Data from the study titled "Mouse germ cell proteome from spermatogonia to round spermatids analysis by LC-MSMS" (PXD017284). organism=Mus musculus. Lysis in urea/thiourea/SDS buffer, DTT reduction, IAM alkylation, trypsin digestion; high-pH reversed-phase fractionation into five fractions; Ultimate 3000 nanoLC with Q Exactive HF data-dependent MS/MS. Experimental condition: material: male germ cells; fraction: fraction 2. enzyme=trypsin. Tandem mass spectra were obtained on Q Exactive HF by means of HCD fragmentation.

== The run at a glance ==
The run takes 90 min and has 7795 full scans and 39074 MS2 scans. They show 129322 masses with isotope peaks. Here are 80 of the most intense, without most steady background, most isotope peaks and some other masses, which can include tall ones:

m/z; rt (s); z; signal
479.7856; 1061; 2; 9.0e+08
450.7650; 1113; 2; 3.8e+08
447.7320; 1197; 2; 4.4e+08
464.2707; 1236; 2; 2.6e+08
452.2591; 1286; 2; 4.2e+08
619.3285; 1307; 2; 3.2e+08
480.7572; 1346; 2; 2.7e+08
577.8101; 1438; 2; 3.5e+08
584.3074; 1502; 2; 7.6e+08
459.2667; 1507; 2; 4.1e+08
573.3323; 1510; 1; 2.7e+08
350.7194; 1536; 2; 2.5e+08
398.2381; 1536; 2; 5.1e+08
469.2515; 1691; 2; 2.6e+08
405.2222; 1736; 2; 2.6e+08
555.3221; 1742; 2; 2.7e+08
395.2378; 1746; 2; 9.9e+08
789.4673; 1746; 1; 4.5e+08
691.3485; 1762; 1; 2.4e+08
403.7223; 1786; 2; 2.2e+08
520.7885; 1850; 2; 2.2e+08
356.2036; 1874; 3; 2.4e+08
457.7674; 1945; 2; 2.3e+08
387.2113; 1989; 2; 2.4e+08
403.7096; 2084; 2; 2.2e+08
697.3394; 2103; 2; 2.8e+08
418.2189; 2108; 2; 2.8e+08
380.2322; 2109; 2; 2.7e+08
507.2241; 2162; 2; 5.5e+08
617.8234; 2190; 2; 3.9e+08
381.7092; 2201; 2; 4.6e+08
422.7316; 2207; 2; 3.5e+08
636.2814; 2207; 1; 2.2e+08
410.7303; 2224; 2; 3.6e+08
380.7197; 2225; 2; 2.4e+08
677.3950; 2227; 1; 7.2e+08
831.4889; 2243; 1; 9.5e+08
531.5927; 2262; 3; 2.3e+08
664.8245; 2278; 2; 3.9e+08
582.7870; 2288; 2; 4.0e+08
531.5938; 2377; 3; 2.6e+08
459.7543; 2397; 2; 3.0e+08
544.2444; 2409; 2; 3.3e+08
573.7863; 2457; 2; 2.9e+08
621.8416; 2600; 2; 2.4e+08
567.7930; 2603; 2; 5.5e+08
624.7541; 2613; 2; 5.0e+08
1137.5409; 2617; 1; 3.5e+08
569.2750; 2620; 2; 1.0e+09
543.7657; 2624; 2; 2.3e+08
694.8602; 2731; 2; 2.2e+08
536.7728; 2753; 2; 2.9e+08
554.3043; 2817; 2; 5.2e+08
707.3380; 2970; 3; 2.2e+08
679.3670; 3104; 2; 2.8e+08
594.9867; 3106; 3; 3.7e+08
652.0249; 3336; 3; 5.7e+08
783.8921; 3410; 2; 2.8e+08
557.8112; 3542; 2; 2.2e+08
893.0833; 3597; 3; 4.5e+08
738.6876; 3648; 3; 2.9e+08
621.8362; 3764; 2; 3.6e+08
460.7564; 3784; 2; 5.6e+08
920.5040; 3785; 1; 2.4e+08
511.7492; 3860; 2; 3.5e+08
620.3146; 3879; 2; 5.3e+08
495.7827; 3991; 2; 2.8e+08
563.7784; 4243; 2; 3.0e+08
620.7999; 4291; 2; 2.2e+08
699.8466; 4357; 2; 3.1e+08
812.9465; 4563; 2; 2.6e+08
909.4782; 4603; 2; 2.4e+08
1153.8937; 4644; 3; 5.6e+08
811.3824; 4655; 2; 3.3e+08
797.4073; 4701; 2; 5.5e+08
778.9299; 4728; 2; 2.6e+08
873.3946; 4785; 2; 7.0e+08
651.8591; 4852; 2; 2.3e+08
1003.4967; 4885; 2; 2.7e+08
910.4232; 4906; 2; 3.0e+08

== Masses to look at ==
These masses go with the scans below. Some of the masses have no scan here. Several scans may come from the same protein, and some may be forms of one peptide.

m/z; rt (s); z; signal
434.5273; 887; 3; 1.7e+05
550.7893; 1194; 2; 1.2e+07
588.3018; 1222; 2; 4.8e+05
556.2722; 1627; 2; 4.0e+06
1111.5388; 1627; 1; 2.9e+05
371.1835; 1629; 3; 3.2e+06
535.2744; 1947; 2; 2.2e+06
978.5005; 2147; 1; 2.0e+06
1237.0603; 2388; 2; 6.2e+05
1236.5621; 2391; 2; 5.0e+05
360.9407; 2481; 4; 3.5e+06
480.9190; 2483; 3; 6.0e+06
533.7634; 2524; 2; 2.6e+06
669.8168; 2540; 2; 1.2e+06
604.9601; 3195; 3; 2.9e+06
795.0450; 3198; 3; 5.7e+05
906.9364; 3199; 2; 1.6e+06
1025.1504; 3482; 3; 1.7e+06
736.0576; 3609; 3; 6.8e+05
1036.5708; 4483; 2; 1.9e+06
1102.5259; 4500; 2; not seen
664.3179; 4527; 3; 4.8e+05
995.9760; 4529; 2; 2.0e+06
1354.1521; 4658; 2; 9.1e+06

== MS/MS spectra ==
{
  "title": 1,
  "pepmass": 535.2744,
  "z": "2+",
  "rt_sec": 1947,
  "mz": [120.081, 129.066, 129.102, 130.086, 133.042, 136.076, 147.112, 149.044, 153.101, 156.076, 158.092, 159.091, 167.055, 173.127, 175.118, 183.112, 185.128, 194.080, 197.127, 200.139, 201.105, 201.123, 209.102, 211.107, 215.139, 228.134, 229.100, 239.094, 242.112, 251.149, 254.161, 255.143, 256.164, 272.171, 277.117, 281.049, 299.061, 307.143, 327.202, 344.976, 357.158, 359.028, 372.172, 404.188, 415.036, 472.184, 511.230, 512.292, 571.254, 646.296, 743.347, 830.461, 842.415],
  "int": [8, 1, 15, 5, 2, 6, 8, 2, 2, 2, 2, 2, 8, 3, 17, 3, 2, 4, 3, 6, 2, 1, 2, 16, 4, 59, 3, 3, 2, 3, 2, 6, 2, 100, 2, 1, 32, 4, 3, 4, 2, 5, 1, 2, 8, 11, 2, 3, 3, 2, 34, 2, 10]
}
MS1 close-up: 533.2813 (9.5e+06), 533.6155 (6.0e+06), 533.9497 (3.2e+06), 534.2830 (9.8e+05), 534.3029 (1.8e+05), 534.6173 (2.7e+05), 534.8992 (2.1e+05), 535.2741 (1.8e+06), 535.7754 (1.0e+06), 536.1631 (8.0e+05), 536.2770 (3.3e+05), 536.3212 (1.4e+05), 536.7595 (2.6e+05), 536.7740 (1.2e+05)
Rank 1: VQVPMQDPR
ID confidence: 99%
From: a variant or close relative of Cleavage stimulation factor subunit 2 (Cstf2, Q8BIQ5)
Annotation: {"y1-NH3": 158.092, "y1": 175.118, "int. VP": 197.127, "a2": 200.139, "int. PM-CO": 201.105, "b2-NH3": 211.107, "b2": 228.134, "int. PM": 229.100, "y2-H2O": 254.161, "y2-NH3": 255.143, "y2": 272.171, "b3": 327.202, "int. PMQ": 357.158, "int. PMQD": 472.184, "y5": 646.296, "y6": 743.347, "y7": 842.415}

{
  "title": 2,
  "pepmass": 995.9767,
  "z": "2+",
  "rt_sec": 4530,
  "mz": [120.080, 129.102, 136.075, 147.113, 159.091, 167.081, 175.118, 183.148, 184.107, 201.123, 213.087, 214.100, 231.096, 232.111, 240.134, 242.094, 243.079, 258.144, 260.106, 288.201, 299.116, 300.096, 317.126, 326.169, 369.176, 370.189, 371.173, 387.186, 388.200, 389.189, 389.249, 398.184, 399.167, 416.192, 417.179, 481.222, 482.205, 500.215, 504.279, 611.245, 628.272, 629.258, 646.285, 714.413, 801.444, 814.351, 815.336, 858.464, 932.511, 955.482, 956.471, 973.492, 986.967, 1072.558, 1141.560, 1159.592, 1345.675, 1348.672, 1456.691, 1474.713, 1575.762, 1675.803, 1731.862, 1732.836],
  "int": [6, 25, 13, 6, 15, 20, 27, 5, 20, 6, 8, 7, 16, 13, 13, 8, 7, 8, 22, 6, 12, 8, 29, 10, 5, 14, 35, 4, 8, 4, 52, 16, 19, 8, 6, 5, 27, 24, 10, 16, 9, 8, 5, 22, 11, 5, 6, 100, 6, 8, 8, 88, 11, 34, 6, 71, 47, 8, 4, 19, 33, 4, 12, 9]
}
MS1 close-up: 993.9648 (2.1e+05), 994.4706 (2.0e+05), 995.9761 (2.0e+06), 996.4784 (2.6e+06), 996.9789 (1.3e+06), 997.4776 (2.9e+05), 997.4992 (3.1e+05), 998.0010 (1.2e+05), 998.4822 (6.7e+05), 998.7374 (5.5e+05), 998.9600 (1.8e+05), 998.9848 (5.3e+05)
Rank 1: QMGVTEWSVN[Deamidated]GSPIDTLR
ID confidence: 99%
From: Protein Wiz (Wiz, O88286)
Annotation: {"imm. W": 159.091, "y1": 175.118, "int. VT": 201.123, "int. TE-H2O": 213.087, "int. TE": 231.096, "a2": 232.111, "int. GVT-H2O": 240.134, "b2-H2O": 242.094, "b2-NH3": 243.079, "int. GVT": 258.144, "b2": 260.106, "y2": 288.201, "b3-H2O": 299.116, "b3-NH3": 300.096, "b3": 317.126, "int. PID": 326.169, "int. GVTE": 387.186, "a4": 388.200, "y3": 389.249, "b4-H2O": 398.184, "b4-NH3": 399.167, "b4": 416.192, "b5-NH3": 500.215, "y4": 504.279, "b6-H2O": 628.272, "b6-NH3": 629.258, "b6": 646.285, "y6": 714.413, "y7": 801.444, "b7-H2O": 814.351, "b7-NH3": 815.336, "y8": 858.464, "y9-H2O": 955.482, "y9-NH3": 956.471, "y9": 973.492, "prec-H2O^2": 986.967, "y10": 1072.558, "y11": 1159.592, "y12": 1345.675, "y13-H2O": 1456.691, "y13": 1474.713, "y14": 1575.762, "y16": 1731.862}

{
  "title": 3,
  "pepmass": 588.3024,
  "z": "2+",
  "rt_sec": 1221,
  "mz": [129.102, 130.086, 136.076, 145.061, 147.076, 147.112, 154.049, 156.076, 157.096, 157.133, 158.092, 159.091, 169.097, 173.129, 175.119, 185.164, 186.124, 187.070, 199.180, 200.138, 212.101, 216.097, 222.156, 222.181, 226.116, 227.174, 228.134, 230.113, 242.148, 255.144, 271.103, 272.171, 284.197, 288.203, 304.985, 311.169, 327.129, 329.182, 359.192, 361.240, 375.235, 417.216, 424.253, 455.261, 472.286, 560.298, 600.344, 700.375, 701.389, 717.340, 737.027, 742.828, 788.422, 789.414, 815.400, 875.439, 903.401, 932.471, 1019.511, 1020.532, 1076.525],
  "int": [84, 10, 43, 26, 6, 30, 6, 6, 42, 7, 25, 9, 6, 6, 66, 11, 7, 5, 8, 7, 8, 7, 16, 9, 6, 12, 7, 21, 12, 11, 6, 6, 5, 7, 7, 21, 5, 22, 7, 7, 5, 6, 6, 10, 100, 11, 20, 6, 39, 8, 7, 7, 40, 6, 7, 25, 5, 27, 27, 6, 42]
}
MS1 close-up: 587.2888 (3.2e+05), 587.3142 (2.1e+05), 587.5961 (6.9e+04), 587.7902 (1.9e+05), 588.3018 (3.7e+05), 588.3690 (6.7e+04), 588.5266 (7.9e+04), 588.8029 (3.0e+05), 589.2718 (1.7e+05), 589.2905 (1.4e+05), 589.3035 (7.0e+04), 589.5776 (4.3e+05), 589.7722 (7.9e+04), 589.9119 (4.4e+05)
Rank 1: VGSGSSTQPSLR
ID confidence: 99%
From: Protein SPT2 homolog (Spty2d1, Q68FG3)
Annotation: {"a2": 129.102, "int. GS": 145.061, "b2": 157.096, "y1-NH3": 158.092, "y1": 175.119, "int. TQ-H2O": 212.101, "b3-H2O": 226.116, "int. TQ": 230.113, "y2": 288.203, "y3": 375.235, "y4-NH3": 455.261, "y4": 472.286, "y5": 600.344, "y6": 701.389, "y7": 788.422, "y9": 932.471, "y10": 1019.511, "y11": 1076.525}

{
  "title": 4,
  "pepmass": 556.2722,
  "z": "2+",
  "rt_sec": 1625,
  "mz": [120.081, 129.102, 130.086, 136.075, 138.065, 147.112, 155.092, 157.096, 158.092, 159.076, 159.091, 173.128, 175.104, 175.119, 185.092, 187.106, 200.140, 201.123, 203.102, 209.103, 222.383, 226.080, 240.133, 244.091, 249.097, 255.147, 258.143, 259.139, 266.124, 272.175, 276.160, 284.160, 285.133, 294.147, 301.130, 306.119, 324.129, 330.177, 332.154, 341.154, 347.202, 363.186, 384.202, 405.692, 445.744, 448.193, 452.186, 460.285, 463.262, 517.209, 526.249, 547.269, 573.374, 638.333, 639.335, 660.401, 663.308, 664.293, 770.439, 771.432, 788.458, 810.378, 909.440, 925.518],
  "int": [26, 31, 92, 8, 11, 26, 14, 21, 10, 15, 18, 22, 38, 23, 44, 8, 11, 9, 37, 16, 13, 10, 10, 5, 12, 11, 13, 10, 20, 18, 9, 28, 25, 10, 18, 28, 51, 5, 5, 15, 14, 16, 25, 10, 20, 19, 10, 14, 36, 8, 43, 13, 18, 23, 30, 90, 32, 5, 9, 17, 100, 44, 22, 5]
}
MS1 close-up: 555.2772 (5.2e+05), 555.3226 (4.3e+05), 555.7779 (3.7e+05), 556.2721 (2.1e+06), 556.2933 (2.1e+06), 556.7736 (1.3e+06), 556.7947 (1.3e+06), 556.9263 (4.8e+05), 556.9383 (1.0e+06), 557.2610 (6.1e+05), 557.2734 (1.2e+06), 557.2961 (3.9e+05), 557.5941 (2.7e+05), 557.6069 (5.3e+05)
Rank 1: TTVFHYSEK
ID confidence: 99%
From: Histone-lysine N-methyltransferase SETDB2 (Setdb2, Q8C267)
Annotation: {"imm. F": 120.081, "y1-H2O": 129.102, "y1-NH3": 130.086, "imm. Y": 136.075, "y1": 147.112, "b2-H2O": 185.092, "b2": 203.102, "y2-H2O": 258.143, "b3-H2O": 284.160, "y5^2": 332.154, "y3": 363.186, "int. VFH": 384.202, "y6^2": 405.692, "int. FHY": 448.193, "y4": 526.249, "prec-H2O^2": 547.269, "y5": 663.308, "y6": 810.378, "y7": 909.440}
Probably mixed in: DAHQSLLATR [z=2] - y1 175.119, b3 324.129, y3 347.202, b4 452.186, y4 460.285, y5 573.374, y6 660.401, y7 788.458, y8 925.518

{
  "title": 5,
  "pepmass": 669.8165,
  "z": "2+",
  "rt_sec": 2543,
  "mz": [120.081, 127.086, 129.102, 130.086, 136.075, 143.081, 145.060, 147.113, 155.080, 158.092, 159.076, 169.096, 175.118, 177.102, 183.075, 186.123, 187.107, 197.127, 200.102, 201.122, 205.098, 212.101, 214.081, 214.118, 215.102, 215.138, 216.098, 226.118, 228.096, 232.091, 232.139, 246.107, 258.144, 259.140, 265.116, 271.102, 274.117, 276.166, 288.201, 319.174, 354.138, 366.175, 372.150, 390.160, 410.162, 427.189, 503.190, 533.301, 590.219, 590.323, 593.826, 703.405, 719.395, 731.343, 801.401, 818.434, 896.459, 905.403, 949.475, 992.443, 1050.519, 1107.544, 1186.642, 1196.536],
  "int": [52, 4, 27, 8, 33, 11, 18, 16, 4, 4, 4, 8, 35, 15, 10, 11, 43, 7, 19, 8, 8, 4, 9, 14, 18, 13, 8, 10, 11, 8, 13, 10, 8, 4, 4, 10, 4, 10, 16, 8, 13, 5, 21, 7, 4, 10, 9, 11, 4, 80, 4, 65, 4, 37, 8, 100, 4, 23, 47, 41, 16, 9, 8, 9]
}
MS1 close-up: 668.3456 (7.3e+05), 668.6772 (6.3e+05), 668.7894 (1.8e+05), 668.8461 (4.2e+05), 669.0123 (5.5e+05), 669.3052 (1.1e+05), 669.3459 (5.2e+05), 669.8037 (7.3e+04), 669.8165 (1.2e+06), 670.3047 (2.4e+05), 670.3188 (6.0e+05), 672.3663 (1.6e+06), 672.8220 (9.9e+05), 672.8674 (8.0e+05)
Rank 1: SGSGTMN[Deamidated]LGGSLTR
ID confidence: 99%
From: F-actin-capping protein subunit beta (Capzb, P47757)
Annotation: {"b2": 145.060, "y1-NH3": 158.092, "int. GT": 159.076, "y1": 175.118, "int. LT-H2O": 197.127, "int. SL": 201.122, "b3-H2O": 214.081, "int. LT": 215.138, "int. SGT-H2O": 228.096, "b3": 232.091, "int. SGT": 246.107, "int. GSL": 258.144, "y2-NH3": 259.140, "b4-H2O": 271.102, "y2": 276.166, "b5-H2O": 372.150, "b5": 390.160, "b6-H2O": 503.190, "y5": 533.301, "y6": 590.323, "y7": 703.405, "y8-NH3": 801.401, "y8": 818.434, "y9": 949.475, "y10": 1050.519, "y11": 1107.544}

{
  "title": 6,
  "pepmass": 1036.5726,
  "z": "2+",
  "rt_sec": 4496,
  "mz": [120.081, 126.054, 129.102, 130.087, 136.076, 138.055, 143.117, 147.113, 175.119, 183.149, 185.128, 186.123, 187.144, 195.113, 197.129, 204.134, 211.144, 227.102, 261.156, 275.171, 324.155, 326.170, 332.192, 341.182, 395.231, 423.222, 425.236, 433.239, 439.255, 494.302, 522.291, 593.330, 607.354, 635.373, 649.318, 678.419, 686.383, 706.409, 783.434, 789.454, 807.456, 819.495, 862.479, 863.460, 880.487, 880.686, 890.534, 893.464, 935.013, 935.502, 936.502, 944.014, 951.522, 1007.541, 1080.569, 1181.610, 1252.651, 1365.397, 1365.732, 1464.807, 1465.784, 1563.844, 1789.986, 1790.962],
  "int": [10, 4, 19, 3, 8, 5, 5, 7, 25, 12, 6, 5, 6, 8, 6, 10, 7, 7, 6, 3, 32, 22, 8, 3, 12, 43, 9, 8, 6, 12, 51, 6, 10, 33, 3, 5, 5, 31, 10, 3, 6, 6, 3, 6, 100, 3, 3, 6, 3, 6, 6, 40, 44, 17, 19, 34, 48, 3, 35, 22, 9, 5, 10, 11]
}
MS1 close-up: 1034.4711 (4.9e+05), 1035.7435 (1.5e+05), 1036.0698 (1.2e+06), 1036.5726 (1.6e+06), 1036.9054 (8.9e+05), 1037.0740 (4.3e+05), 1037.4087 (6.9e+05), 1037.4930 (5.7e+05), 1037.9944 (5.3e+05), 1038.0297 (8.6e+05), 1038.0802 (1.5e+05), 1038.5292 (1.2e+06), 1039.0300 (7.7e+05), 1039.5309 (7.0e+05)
Rank 1: LAPPEVVIATEAPPPSLVDR isolated at M+1
ID confidence: 99%
From: Protein Abitram (Abitram, Q80ZQ9)
Annotation: {"y1": 175.119, "b2": 185.128, "int. PP": 195.113, "int. PE": 227.102, "int. PPE": 324.155, "int. PEV": 326.170, "int. PPSL": 395.231, "int. PPEV": 423.222, "int. PEVV": 425.236, "int. PPEVV": 522.291, "int. PPEVVI": 635.373, "a7": 678.419, "y6": 686.383, "b7": 706.409, "y7": 783.434, "b8": 819.495, "y8-H2O": 862.479, "y8-NH3": 863.460, "y8": 880.487, "b9": 890.534, "y18-H2O^2": 935.013, "y18-NH3^2": 935.502, "y18^2": 944.014, "y9": 951.522, "y10": 1080.569, "y11": 1181.610, "y12": 1252.651, "y13": 1365.732, "y14": 1464.807, "y17": 1789.986}

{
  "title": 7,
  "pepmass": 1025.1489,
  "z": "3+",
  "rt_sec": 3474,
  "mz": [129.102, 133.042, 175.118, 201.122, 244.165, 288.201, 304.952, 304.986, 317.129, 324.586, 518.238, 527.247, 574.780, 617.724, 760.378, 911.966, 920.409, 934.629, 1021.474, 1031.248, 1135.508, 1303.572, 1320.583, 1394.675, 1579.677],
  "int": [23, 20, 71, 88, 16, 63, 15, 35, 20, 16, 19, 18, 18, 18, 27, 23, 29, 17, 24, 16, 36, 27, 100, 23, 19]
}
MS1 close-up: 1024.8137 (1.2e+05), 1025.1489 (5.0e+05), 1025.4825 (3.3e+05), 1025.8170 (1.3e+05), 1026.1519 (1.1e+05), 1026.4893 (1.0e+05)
Rank 1: DLPASENRPDVSLVC[Carbamidomethyl]VGQNTC[Carbamidomethyl]SQQELR isolated at M+1
ID confidence: 90%
From: Mitotic checkpoint serine/threonine-protein kinase BUB1 (Bub1, O08901)
Annotation: {"imm. C(cam)": 133.042, "y1": 175.118, "a2": 201.122, "y2": 288.201, "y6": 760.378, "y7": 920.409, "y8": 1021.474, "y9": 1135.508, "y11-NH3": 1303.572, "y11": 1320.583, "b13": 1394.675, "y13": 1579.677}

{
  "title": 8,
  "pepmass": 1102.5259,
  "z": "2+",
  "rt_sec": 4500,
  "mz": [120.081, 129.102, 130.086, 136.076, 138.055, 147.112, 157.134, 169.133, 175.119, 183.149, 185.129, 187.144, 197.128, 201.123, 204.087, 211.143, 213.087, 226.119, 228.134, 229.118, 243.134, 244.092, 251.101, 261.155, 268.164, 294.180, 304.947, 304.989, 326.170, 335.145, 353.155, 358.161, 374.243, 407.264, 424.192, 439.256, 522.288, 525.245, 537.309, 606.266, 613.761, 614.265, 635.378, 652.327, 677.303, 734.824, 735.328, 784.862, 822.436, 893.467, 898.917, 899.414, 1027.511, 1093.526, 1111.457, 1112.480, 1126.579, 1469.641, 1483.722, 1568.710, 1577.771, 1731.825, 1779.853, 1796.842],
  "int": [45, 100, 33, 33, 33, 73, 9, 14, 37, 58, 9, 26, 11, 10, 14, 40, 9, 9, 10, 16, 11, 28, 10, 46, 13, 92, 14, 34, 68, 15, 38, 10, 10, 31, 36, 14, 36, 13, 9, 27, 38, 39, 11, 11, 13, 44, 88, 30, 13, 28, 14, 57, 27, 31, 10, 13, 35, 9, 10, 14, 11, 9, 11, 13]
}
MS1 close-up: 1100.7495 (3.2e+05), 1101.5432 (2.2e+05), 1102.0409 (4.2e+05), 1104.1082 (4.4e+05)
Rank 1: ENVETFEEVVKPMMEHVR isolated at M+1
ID confidence: 85%
From: Hamartin (Tsc1, Q9EP53)
Annotation: {"imm. F": 120.081, "y1": 175.119, "b2": 244.092, "y7": 899.414, "y8": 1027.511, "prec-NH3^2": 1093.526, "y9": 1126.579, "y12": 1483.722, "y14": 1731.825}

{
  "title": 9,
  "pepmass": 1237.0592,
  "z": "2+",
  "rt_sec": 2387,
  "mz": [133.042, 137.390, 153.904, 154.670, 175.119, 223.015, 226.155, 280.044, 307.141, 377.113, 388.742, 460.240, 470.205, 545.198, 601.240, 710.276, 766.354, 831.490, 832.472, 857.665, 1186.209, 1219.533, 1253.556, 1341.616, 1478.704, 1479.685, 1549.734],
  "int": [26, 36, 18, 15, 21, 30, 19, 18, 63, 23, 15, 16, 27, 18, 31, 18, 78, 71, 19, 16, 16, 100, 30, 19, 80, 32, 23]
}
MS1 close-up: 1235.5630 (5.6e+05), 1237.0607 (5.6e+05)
Rank 1: SEC[Carbamidomethyl]SVSSSVAPKPEAQQVMYC[Carbamidomethyl]K isolated at M+1
ID confidence: 90%
From: Mitotic checkpoint serine/threonine-protein kinase BUB1 (Bub1, O08901)
Annotation: {"imm. C(cam)": 133.042, "y2": 307.141, "b3": 377.113, "y3": 470.205, "b5-H2O": 545.198, "y4": 601.240, "y10": 1253.556, "y12": 1478.704, "y13": 1549.734}

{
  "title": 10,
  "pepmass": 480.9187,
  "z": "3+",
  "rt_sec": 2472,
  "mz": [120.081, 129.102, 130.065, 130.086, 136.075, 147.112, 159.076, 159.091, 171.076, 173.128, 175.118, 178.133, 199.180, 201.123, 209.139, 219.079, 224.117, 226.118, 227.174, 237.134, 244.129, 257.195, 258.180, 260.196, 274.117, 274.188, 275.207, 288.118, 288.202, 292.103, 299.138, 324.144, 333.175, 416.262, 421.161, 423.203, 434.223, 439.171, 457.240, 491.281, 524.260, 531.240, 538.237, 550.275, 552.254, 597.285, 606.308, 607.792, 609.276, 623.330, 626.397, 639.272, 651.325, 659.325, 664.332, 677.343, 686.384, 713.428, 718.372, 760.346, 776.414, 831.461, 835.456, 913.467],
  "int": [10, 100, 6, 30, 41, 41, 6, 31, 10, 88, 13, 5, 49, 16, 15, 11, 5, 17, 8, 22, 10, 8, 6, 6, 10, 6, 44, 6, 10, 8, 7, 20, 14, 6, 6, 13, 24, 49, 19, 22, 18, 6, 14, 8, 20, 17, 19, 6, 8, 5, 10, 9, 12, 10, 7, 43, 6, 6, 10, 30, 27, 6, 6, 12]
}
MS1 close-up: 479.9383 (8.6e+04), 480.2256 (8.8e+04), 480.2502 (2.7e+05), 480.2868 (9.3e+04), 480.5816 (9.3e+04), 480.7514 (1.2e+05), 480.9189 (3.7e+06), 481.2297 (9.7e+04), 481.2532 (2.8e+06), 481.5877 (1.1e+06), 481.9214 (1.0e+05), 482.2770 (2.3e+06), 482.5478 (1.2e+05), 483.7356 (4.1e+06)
Rank 1: ILDWHVAN[Deamidated]TDKK
ID confidence: 99%
From: Transaldolase (Taldo1, Q93092)
Annotation: {"y1-H2O": 129.102, "y1-NH3": 130.086, "y1": 147.112, "imm. W": 159.091, "a2": 199.180, "b2": 227.174, "y2-H2O": 257.195, "y2-NH3": 258.180, "y2": 275.207, "int. AN[Deamidated]T": 288.118, "b5^2": 333.175, "int. DWH": 439.171, "y8^2": 457.240, "y4": 491.281, "int. DWHV": 538.237, "y9^2": 550.275, "int. LDWH": 552.254, "y5": 606.308, "y10^2": 607.792, "y11^2": 664.332, "y6": 677.343, "y7": 776.414, "y8": 913.467}

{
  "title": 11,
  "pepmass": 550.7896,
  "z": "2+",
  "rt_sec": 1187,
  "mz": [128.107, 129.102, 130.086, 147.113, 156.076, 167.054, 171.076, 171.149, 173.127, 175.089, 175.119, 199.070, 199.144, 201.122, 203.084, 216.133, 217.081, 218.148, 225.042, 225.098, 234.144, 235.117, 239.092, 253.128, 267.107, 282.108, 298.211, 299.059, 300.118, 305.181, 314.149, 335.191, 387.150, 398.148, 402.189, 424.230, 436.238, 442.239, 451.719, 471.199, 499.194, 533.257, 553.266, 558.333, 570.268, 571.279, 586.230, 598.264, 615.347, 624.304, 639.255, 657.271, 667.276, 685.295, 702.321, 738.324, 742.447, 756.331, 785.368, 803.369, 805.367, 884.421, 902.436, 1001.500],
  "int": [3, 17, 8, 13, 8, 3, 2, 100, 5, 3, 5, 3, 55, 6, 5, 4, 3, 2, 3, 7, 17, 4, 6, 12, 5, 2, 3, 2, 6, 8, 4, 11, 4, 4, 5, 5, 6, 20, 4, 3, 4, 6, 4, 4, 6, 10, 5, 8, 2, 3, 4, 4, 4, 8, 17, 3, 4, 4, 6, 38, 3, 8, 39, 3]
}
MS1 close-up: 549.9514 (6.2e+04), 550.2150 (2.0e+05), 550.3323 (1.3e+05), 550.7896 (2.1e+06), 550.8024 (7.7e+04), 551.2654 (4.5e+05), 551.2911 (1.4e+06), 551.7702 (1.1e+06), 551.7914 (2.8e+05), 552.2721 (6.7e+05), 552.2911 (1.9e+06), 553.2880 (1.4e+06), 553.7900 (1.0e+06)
Rank 1: VVVTMEHSAK
ID confidence: 99%
From: Succinyl-CoA:3-ketoacid coenzyme A transferase 1, mitochondrial (Oxct1, Q9D0K2)
Annotation: {"y1-H2O": 129.102, "y1-NH3": 130.086, "y1": 147.113, "a2": 171.149, "b2": 199.144, "y2-NH3": 201.122, "y2": 218.148, "int. HS": 225.098, "int. EH": 267.107, "b3": 298.211, "y3": 305.181, "int. MEH": 398.148, "y7^2": 402.189, "y4-H2O": 424.230, "y4": 442.239, "y8^2": 451.719, "int. TMEH": 499.194, "y5-H2O": 553.266, "y5": 571.279, "y6-NH3": 685.295, "y6": 702.321, "y7-H2O": 785.368, "y7": 803.369, "y8-H2O": 884.421, "y8": 902.436, "y9": 1001.500}

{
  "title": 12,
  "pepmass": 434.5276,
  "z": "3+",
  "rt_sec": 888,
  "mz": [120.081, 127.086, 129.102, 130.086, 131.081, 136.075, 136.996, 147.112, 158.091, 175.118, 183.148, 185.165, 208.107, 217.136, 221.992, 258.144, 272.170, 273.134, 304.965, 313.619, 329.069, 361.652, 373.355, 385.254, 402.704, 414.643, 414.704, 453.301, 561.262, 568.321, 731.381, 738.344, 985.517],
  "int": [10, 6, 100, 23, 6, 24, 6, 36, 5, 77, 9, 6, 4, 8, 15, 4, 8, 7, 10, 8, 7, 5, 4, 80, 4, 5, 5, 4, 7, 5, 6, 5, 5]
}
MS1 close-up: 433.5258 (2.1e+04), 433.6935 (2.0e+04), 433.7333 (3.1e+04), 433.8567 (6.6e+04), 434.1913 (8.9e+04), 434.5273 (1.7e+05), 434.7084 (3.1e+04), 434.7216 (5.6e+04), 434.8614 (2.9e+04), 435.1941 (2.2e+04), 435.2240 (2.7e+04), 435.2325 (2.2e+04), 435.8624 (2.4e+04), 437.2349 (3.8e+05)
Rank 1: none found

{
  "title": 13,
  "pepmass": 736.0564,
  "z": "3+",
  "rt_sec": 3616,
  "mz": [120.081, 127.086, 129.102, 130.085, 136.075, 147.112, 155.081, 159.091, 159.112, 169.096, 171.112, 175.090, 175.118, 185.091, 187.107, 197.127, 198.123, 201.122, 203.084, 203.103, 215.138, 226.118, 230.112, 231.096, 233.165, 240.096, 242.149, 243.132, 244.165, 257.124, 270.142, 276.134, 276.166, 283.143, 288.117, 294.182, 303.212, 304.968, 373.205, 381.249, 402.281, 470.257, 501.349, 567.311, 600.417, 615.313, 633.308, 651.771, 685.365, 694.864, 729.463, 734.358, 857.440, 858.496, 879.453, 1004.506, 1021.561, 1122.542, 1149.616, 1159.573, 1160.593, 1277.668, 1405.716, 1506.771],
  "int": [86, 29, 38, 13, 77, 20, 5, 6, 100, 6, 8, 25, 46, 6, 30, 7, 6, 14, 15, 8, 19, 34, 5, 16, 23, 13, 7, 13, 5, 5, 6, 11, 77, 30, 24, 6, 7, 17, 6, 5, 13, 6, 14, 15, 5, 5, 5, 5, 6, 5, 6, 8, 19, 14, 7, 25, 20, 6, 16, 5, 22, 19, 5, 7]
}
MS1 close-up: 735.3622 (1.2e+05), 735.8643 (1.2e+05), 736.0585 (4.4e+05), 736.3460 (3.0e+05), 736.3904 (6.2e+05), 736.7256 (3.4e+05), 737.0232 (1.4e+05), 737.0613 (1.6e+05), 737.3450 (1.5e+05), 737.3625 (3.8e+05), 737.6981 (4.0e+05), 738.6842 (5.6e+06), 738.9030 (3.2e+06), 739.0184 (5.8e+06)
Rank 1: SVTEGLLTQQQYEEVVVKR
ID confidence: 99%
From: Protein Abitram (Abitram, Q80ZQ9)
Annotation: {"imm. Y": 136.075, "a2": 159.112, "b2-H2O": 169.096, "y1": 175.118, "b2": 187.107, "b3-H2O": 270.142, "int. TEG": 288.117, "y2": 303.212, "y3": 402.281, "y4": 501.349, "y5": 600.417, "y11-NH3^2": 694.864, "y6": 729.463, "y7": 858.496, "y8": 1021.561, "y9": 1149.616, "y10": 1277.668, "y11": 1405.716, "y12": 1506.771}

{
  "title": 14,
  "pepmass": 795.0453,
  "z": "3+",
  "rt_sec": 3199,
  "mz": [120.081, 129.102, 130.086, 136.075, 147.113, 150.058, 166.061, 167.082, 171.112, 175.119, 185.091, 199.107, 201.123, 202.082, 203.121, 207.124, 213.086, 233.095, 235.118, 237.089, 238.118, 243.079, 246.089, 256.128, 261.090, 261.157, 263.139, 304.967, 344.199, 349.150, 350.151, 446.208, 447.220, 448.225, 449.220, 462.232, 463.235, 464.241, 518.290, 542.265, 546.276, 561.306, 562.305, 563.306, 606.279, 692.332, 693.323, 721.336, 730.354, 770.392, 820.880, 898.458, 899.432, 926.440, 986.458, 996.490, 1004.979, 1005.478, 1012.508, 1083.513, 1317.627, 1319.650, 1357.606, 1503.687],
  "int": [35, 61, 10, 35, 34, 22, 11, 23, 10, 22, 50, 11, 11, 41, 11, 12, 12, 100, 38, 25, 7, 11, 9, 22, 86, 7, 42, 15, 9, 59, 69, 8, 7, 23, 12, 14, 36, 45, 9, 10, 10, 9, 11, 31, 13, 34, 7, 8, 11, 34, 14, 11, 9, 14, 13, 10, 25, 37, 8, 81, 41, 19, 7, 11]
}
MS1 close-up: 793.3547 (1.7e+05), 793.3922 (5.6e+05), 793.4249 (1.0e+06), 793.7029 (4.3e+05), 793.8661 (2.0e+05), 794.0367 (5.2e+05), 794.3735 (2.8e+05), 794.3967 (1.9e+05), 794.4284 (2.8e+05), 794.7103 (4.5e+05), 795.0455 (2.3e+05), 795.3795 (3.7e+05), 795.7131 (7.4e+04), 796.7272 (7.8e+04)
Rank 1: EMLPGTLHGEPHPSEGPWGTPR isolated at M+1
ID confidence: 99%
From: Protein Wiz (Wiz, O88286)
Annotation: {"y1": 175.119, "a2": 233.095, "int. PGT-H2O": 238.118, "b2-H2O": 243.079, "int. PGT": 256.128, "b2": 261.090, "y10^2": 542.265, "y7": 770.392, "y15^2": 820.880, "y8": 899.432, "y9": 986.458, "y19^2": 1004.979, "y19^2+i": 1005.478, "y10": 1083.513, "y12": 1317.627, "y14": 1503.687}

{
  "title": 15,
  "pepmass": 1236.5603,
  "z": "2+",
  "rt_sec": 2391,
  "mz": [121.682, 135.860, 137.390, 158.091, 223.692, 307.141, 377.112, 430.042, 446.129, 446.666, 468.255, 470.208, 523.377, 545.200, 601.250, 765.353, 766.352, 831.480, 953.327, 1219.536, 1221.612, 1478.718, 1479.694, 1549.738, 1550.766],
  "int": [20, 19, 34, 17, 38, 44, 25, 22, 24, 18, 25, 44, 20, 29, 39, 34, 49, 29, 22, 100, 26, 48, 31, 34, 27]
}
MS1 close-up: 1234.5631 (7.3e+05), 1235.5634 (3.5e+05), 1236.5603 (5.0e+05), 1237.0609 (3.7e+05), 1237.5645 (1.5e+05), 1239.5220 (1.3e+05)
Rank 1: SEC[Carbamidomethyl]SVSSSVAPKPEAQQVMYC[Carbamidomethyl]K
ID confidence: 90%
From: Mitotic checkpoint serine/threonine-protein kinase BUB1 (Bub1, O08901)
Annotation: {"y2": 307.141, "b3": 377.112, "b4-H2O": 446.129, "y3": 470.208, "b5-H2O": 545.200, "y4": 601.250, "y12": 1478.718, "y13": 1549.738}

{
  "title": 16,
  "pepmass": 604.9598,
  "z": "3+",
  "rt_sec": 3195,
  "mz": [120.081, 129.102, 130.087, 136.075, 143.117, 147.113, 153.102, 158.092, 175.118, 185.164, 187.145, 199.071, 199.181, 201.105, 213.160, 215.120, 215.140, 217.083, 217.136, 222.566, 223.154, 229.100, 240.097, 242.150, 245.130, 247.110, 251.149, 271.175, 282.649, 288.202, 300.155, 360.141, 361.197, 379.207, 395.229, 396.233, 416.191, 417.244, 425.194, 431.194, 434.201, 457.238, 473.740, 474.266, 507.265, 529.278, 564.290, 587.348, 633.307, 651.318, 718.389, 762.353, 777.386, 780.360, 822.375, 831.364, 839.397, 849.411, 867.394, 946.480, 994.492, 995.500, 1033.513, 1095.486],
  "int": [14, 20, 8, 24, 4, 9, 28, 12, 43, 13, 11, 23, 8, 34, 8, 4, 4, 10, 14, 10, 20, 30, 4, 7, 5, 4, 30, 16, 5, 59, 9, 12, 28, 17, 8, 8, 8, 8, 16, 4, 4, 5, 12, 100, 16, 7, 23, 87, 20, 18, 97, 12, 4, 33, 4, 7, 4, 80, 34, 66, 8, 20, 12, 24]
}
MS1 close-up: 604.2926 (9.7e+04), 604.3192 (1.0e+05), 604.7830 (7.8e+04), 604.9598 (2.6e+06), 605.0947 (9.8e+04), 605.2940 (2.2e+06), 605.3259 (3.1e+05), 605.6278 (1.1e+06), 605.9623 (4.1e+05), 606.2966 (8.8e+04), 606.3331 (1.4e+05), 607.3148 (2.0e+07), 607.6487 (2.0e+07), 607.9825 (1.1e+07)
Rank 1: HLQQGSESPMMIGELR
ID confidence: 99%
From: Ubiquitin carboxyl-terminal hydrolase 24 (Usp24, B1AY13)
Annotation: {"y1-NH3": 158.092, "y1": 175.118, "int. SE-H2O": 199.071, "int. PM-CO": 201.105, "int. SE": 217.083, "a2": 223.154, "int. PM": 229.100, "int. LQ": 242.150, "b4-H2O^2": 245.130, "b2": 251.149, "y2-NH3": 271.175, "b5^2": 282.649, "y2": 288.202, "int. IGE": 300.155, "int. PMM": 360.141, "b3-H2O": 361.197, "b3": 379.207, "y3": 417.244, "b8-H2O^2": 425.194, "int. MIGE": 431.194, "b8^2": 434.201, "y4-NH3": 457.238, "y8^2": 473.740, "y4": 474.266, "b4": 507.265, "b5": 564.290, "y5": 587.348, "b6-H2O": 633.307, "b6": 651.318, "y6": 718.389, "b7-H2O": 762.353, "b7": 780.360, "a8": 839.397, "b8": 867.394, "y8": 946.480, "y9": 1033.513, "b10": 1095.486}

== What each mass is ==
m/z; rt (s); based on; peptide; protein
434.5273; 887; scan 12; unlabelled; -
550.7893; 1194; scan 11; VVVTMEHSAK; Oxct1
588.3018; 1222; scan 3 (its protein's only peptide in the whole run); VGSGSSTQPSLR; Spty2d1 (rests on one peptide)
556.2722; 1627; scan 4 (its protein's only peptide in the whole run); TTVFHYSEK; Setdb2 (rests on one peptide)
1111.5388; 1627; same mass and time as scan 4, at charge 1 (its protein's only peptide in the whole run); TTVFHYSEK; Setdb2 (rests on one peptide)
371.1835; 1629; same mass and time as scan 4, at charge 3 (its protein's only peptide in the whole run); TTVFHYSEK; Setdb2 (rests on one peptide)
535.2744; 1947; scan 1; VQVPMQDPR; a variant or close relative of Cstf2
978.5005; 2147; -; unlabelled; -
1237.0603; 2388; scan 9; SEC[Carbamidomethyl]SVSSSVAPKPEAQQVMYC[Carbamidomethyl]K isolated at M+1; Bub1
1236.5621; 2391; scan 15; SEC[Carbamidomethyl]SVSSSVAPKPEAQQVMYC[Carbamidomethyl]K; Bub1
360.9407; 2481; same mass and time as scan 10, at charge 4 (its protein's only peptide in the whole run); ILDWHVAN[Deamidated]TDKK; Taldo1 (rests on one peptide)
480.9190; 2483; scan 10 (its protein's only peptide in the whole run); ILDWHVAN[Deamidated]TDKK; Taldo1 (rests on one peptide)
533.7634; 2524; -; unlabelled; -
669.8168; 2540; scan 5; SGSGTMN[Deamidated]LGGSLTR; Capzb
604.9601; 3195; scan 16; HLQQGSESPMMIGELR; Usp24
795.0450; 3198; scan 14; EMLPGTLHGEPHPSEGPWGTPR isolated at M+1; Wiz
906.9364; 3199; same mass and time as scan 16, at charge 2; HLQQGSESPMMIGELR; Usp24
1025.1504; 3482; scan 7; DLPASENRPDVSLVC[Carbamidomethyl]VGQNTC[Carbamidomethyl]SQQELR isolated at M+1; Bub1
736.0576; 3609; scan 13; SVTEGLLTQQQYEEVVVKR; Abitram
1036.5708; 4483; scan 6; LAPPEVVIATEAPPPSLVDR isolated at M+1; Abitram
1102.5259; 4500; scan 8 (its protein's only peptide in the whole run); ENVETFEEVVKPMMEHVR isolated at M+1; Tsc1 (rests on one peptide)
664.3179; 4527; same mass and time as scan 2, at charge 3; QMGVTEWSVN[Deamidated]GSPIDTLR; Wiz
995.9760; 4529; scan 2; QMGVTEWSVN[Deamidated]GSPIDTLR; Wiz
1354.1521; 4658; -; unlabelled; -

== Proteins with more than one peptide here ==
- Scans 2 and 14: 2 peptides of Protein Wiz (Wiz, O88286). These scans cover residues 1221-1242 and 1285-1302 of its 1684 residues.
- Scans 6 and 13: 2 peptides of Protein Abitram (Abitram, Q80ZQ9). These scans cover residues 11-30 and 167-185 of its 193 residues.
- Scans 7, 9 and 15: 2 peptides of Mitotic checkpoint serine/threonine-protein kinase BUB1 (Bub1, O08901). These scans cover residues 217-238 and 309-335 of its 1058 residues.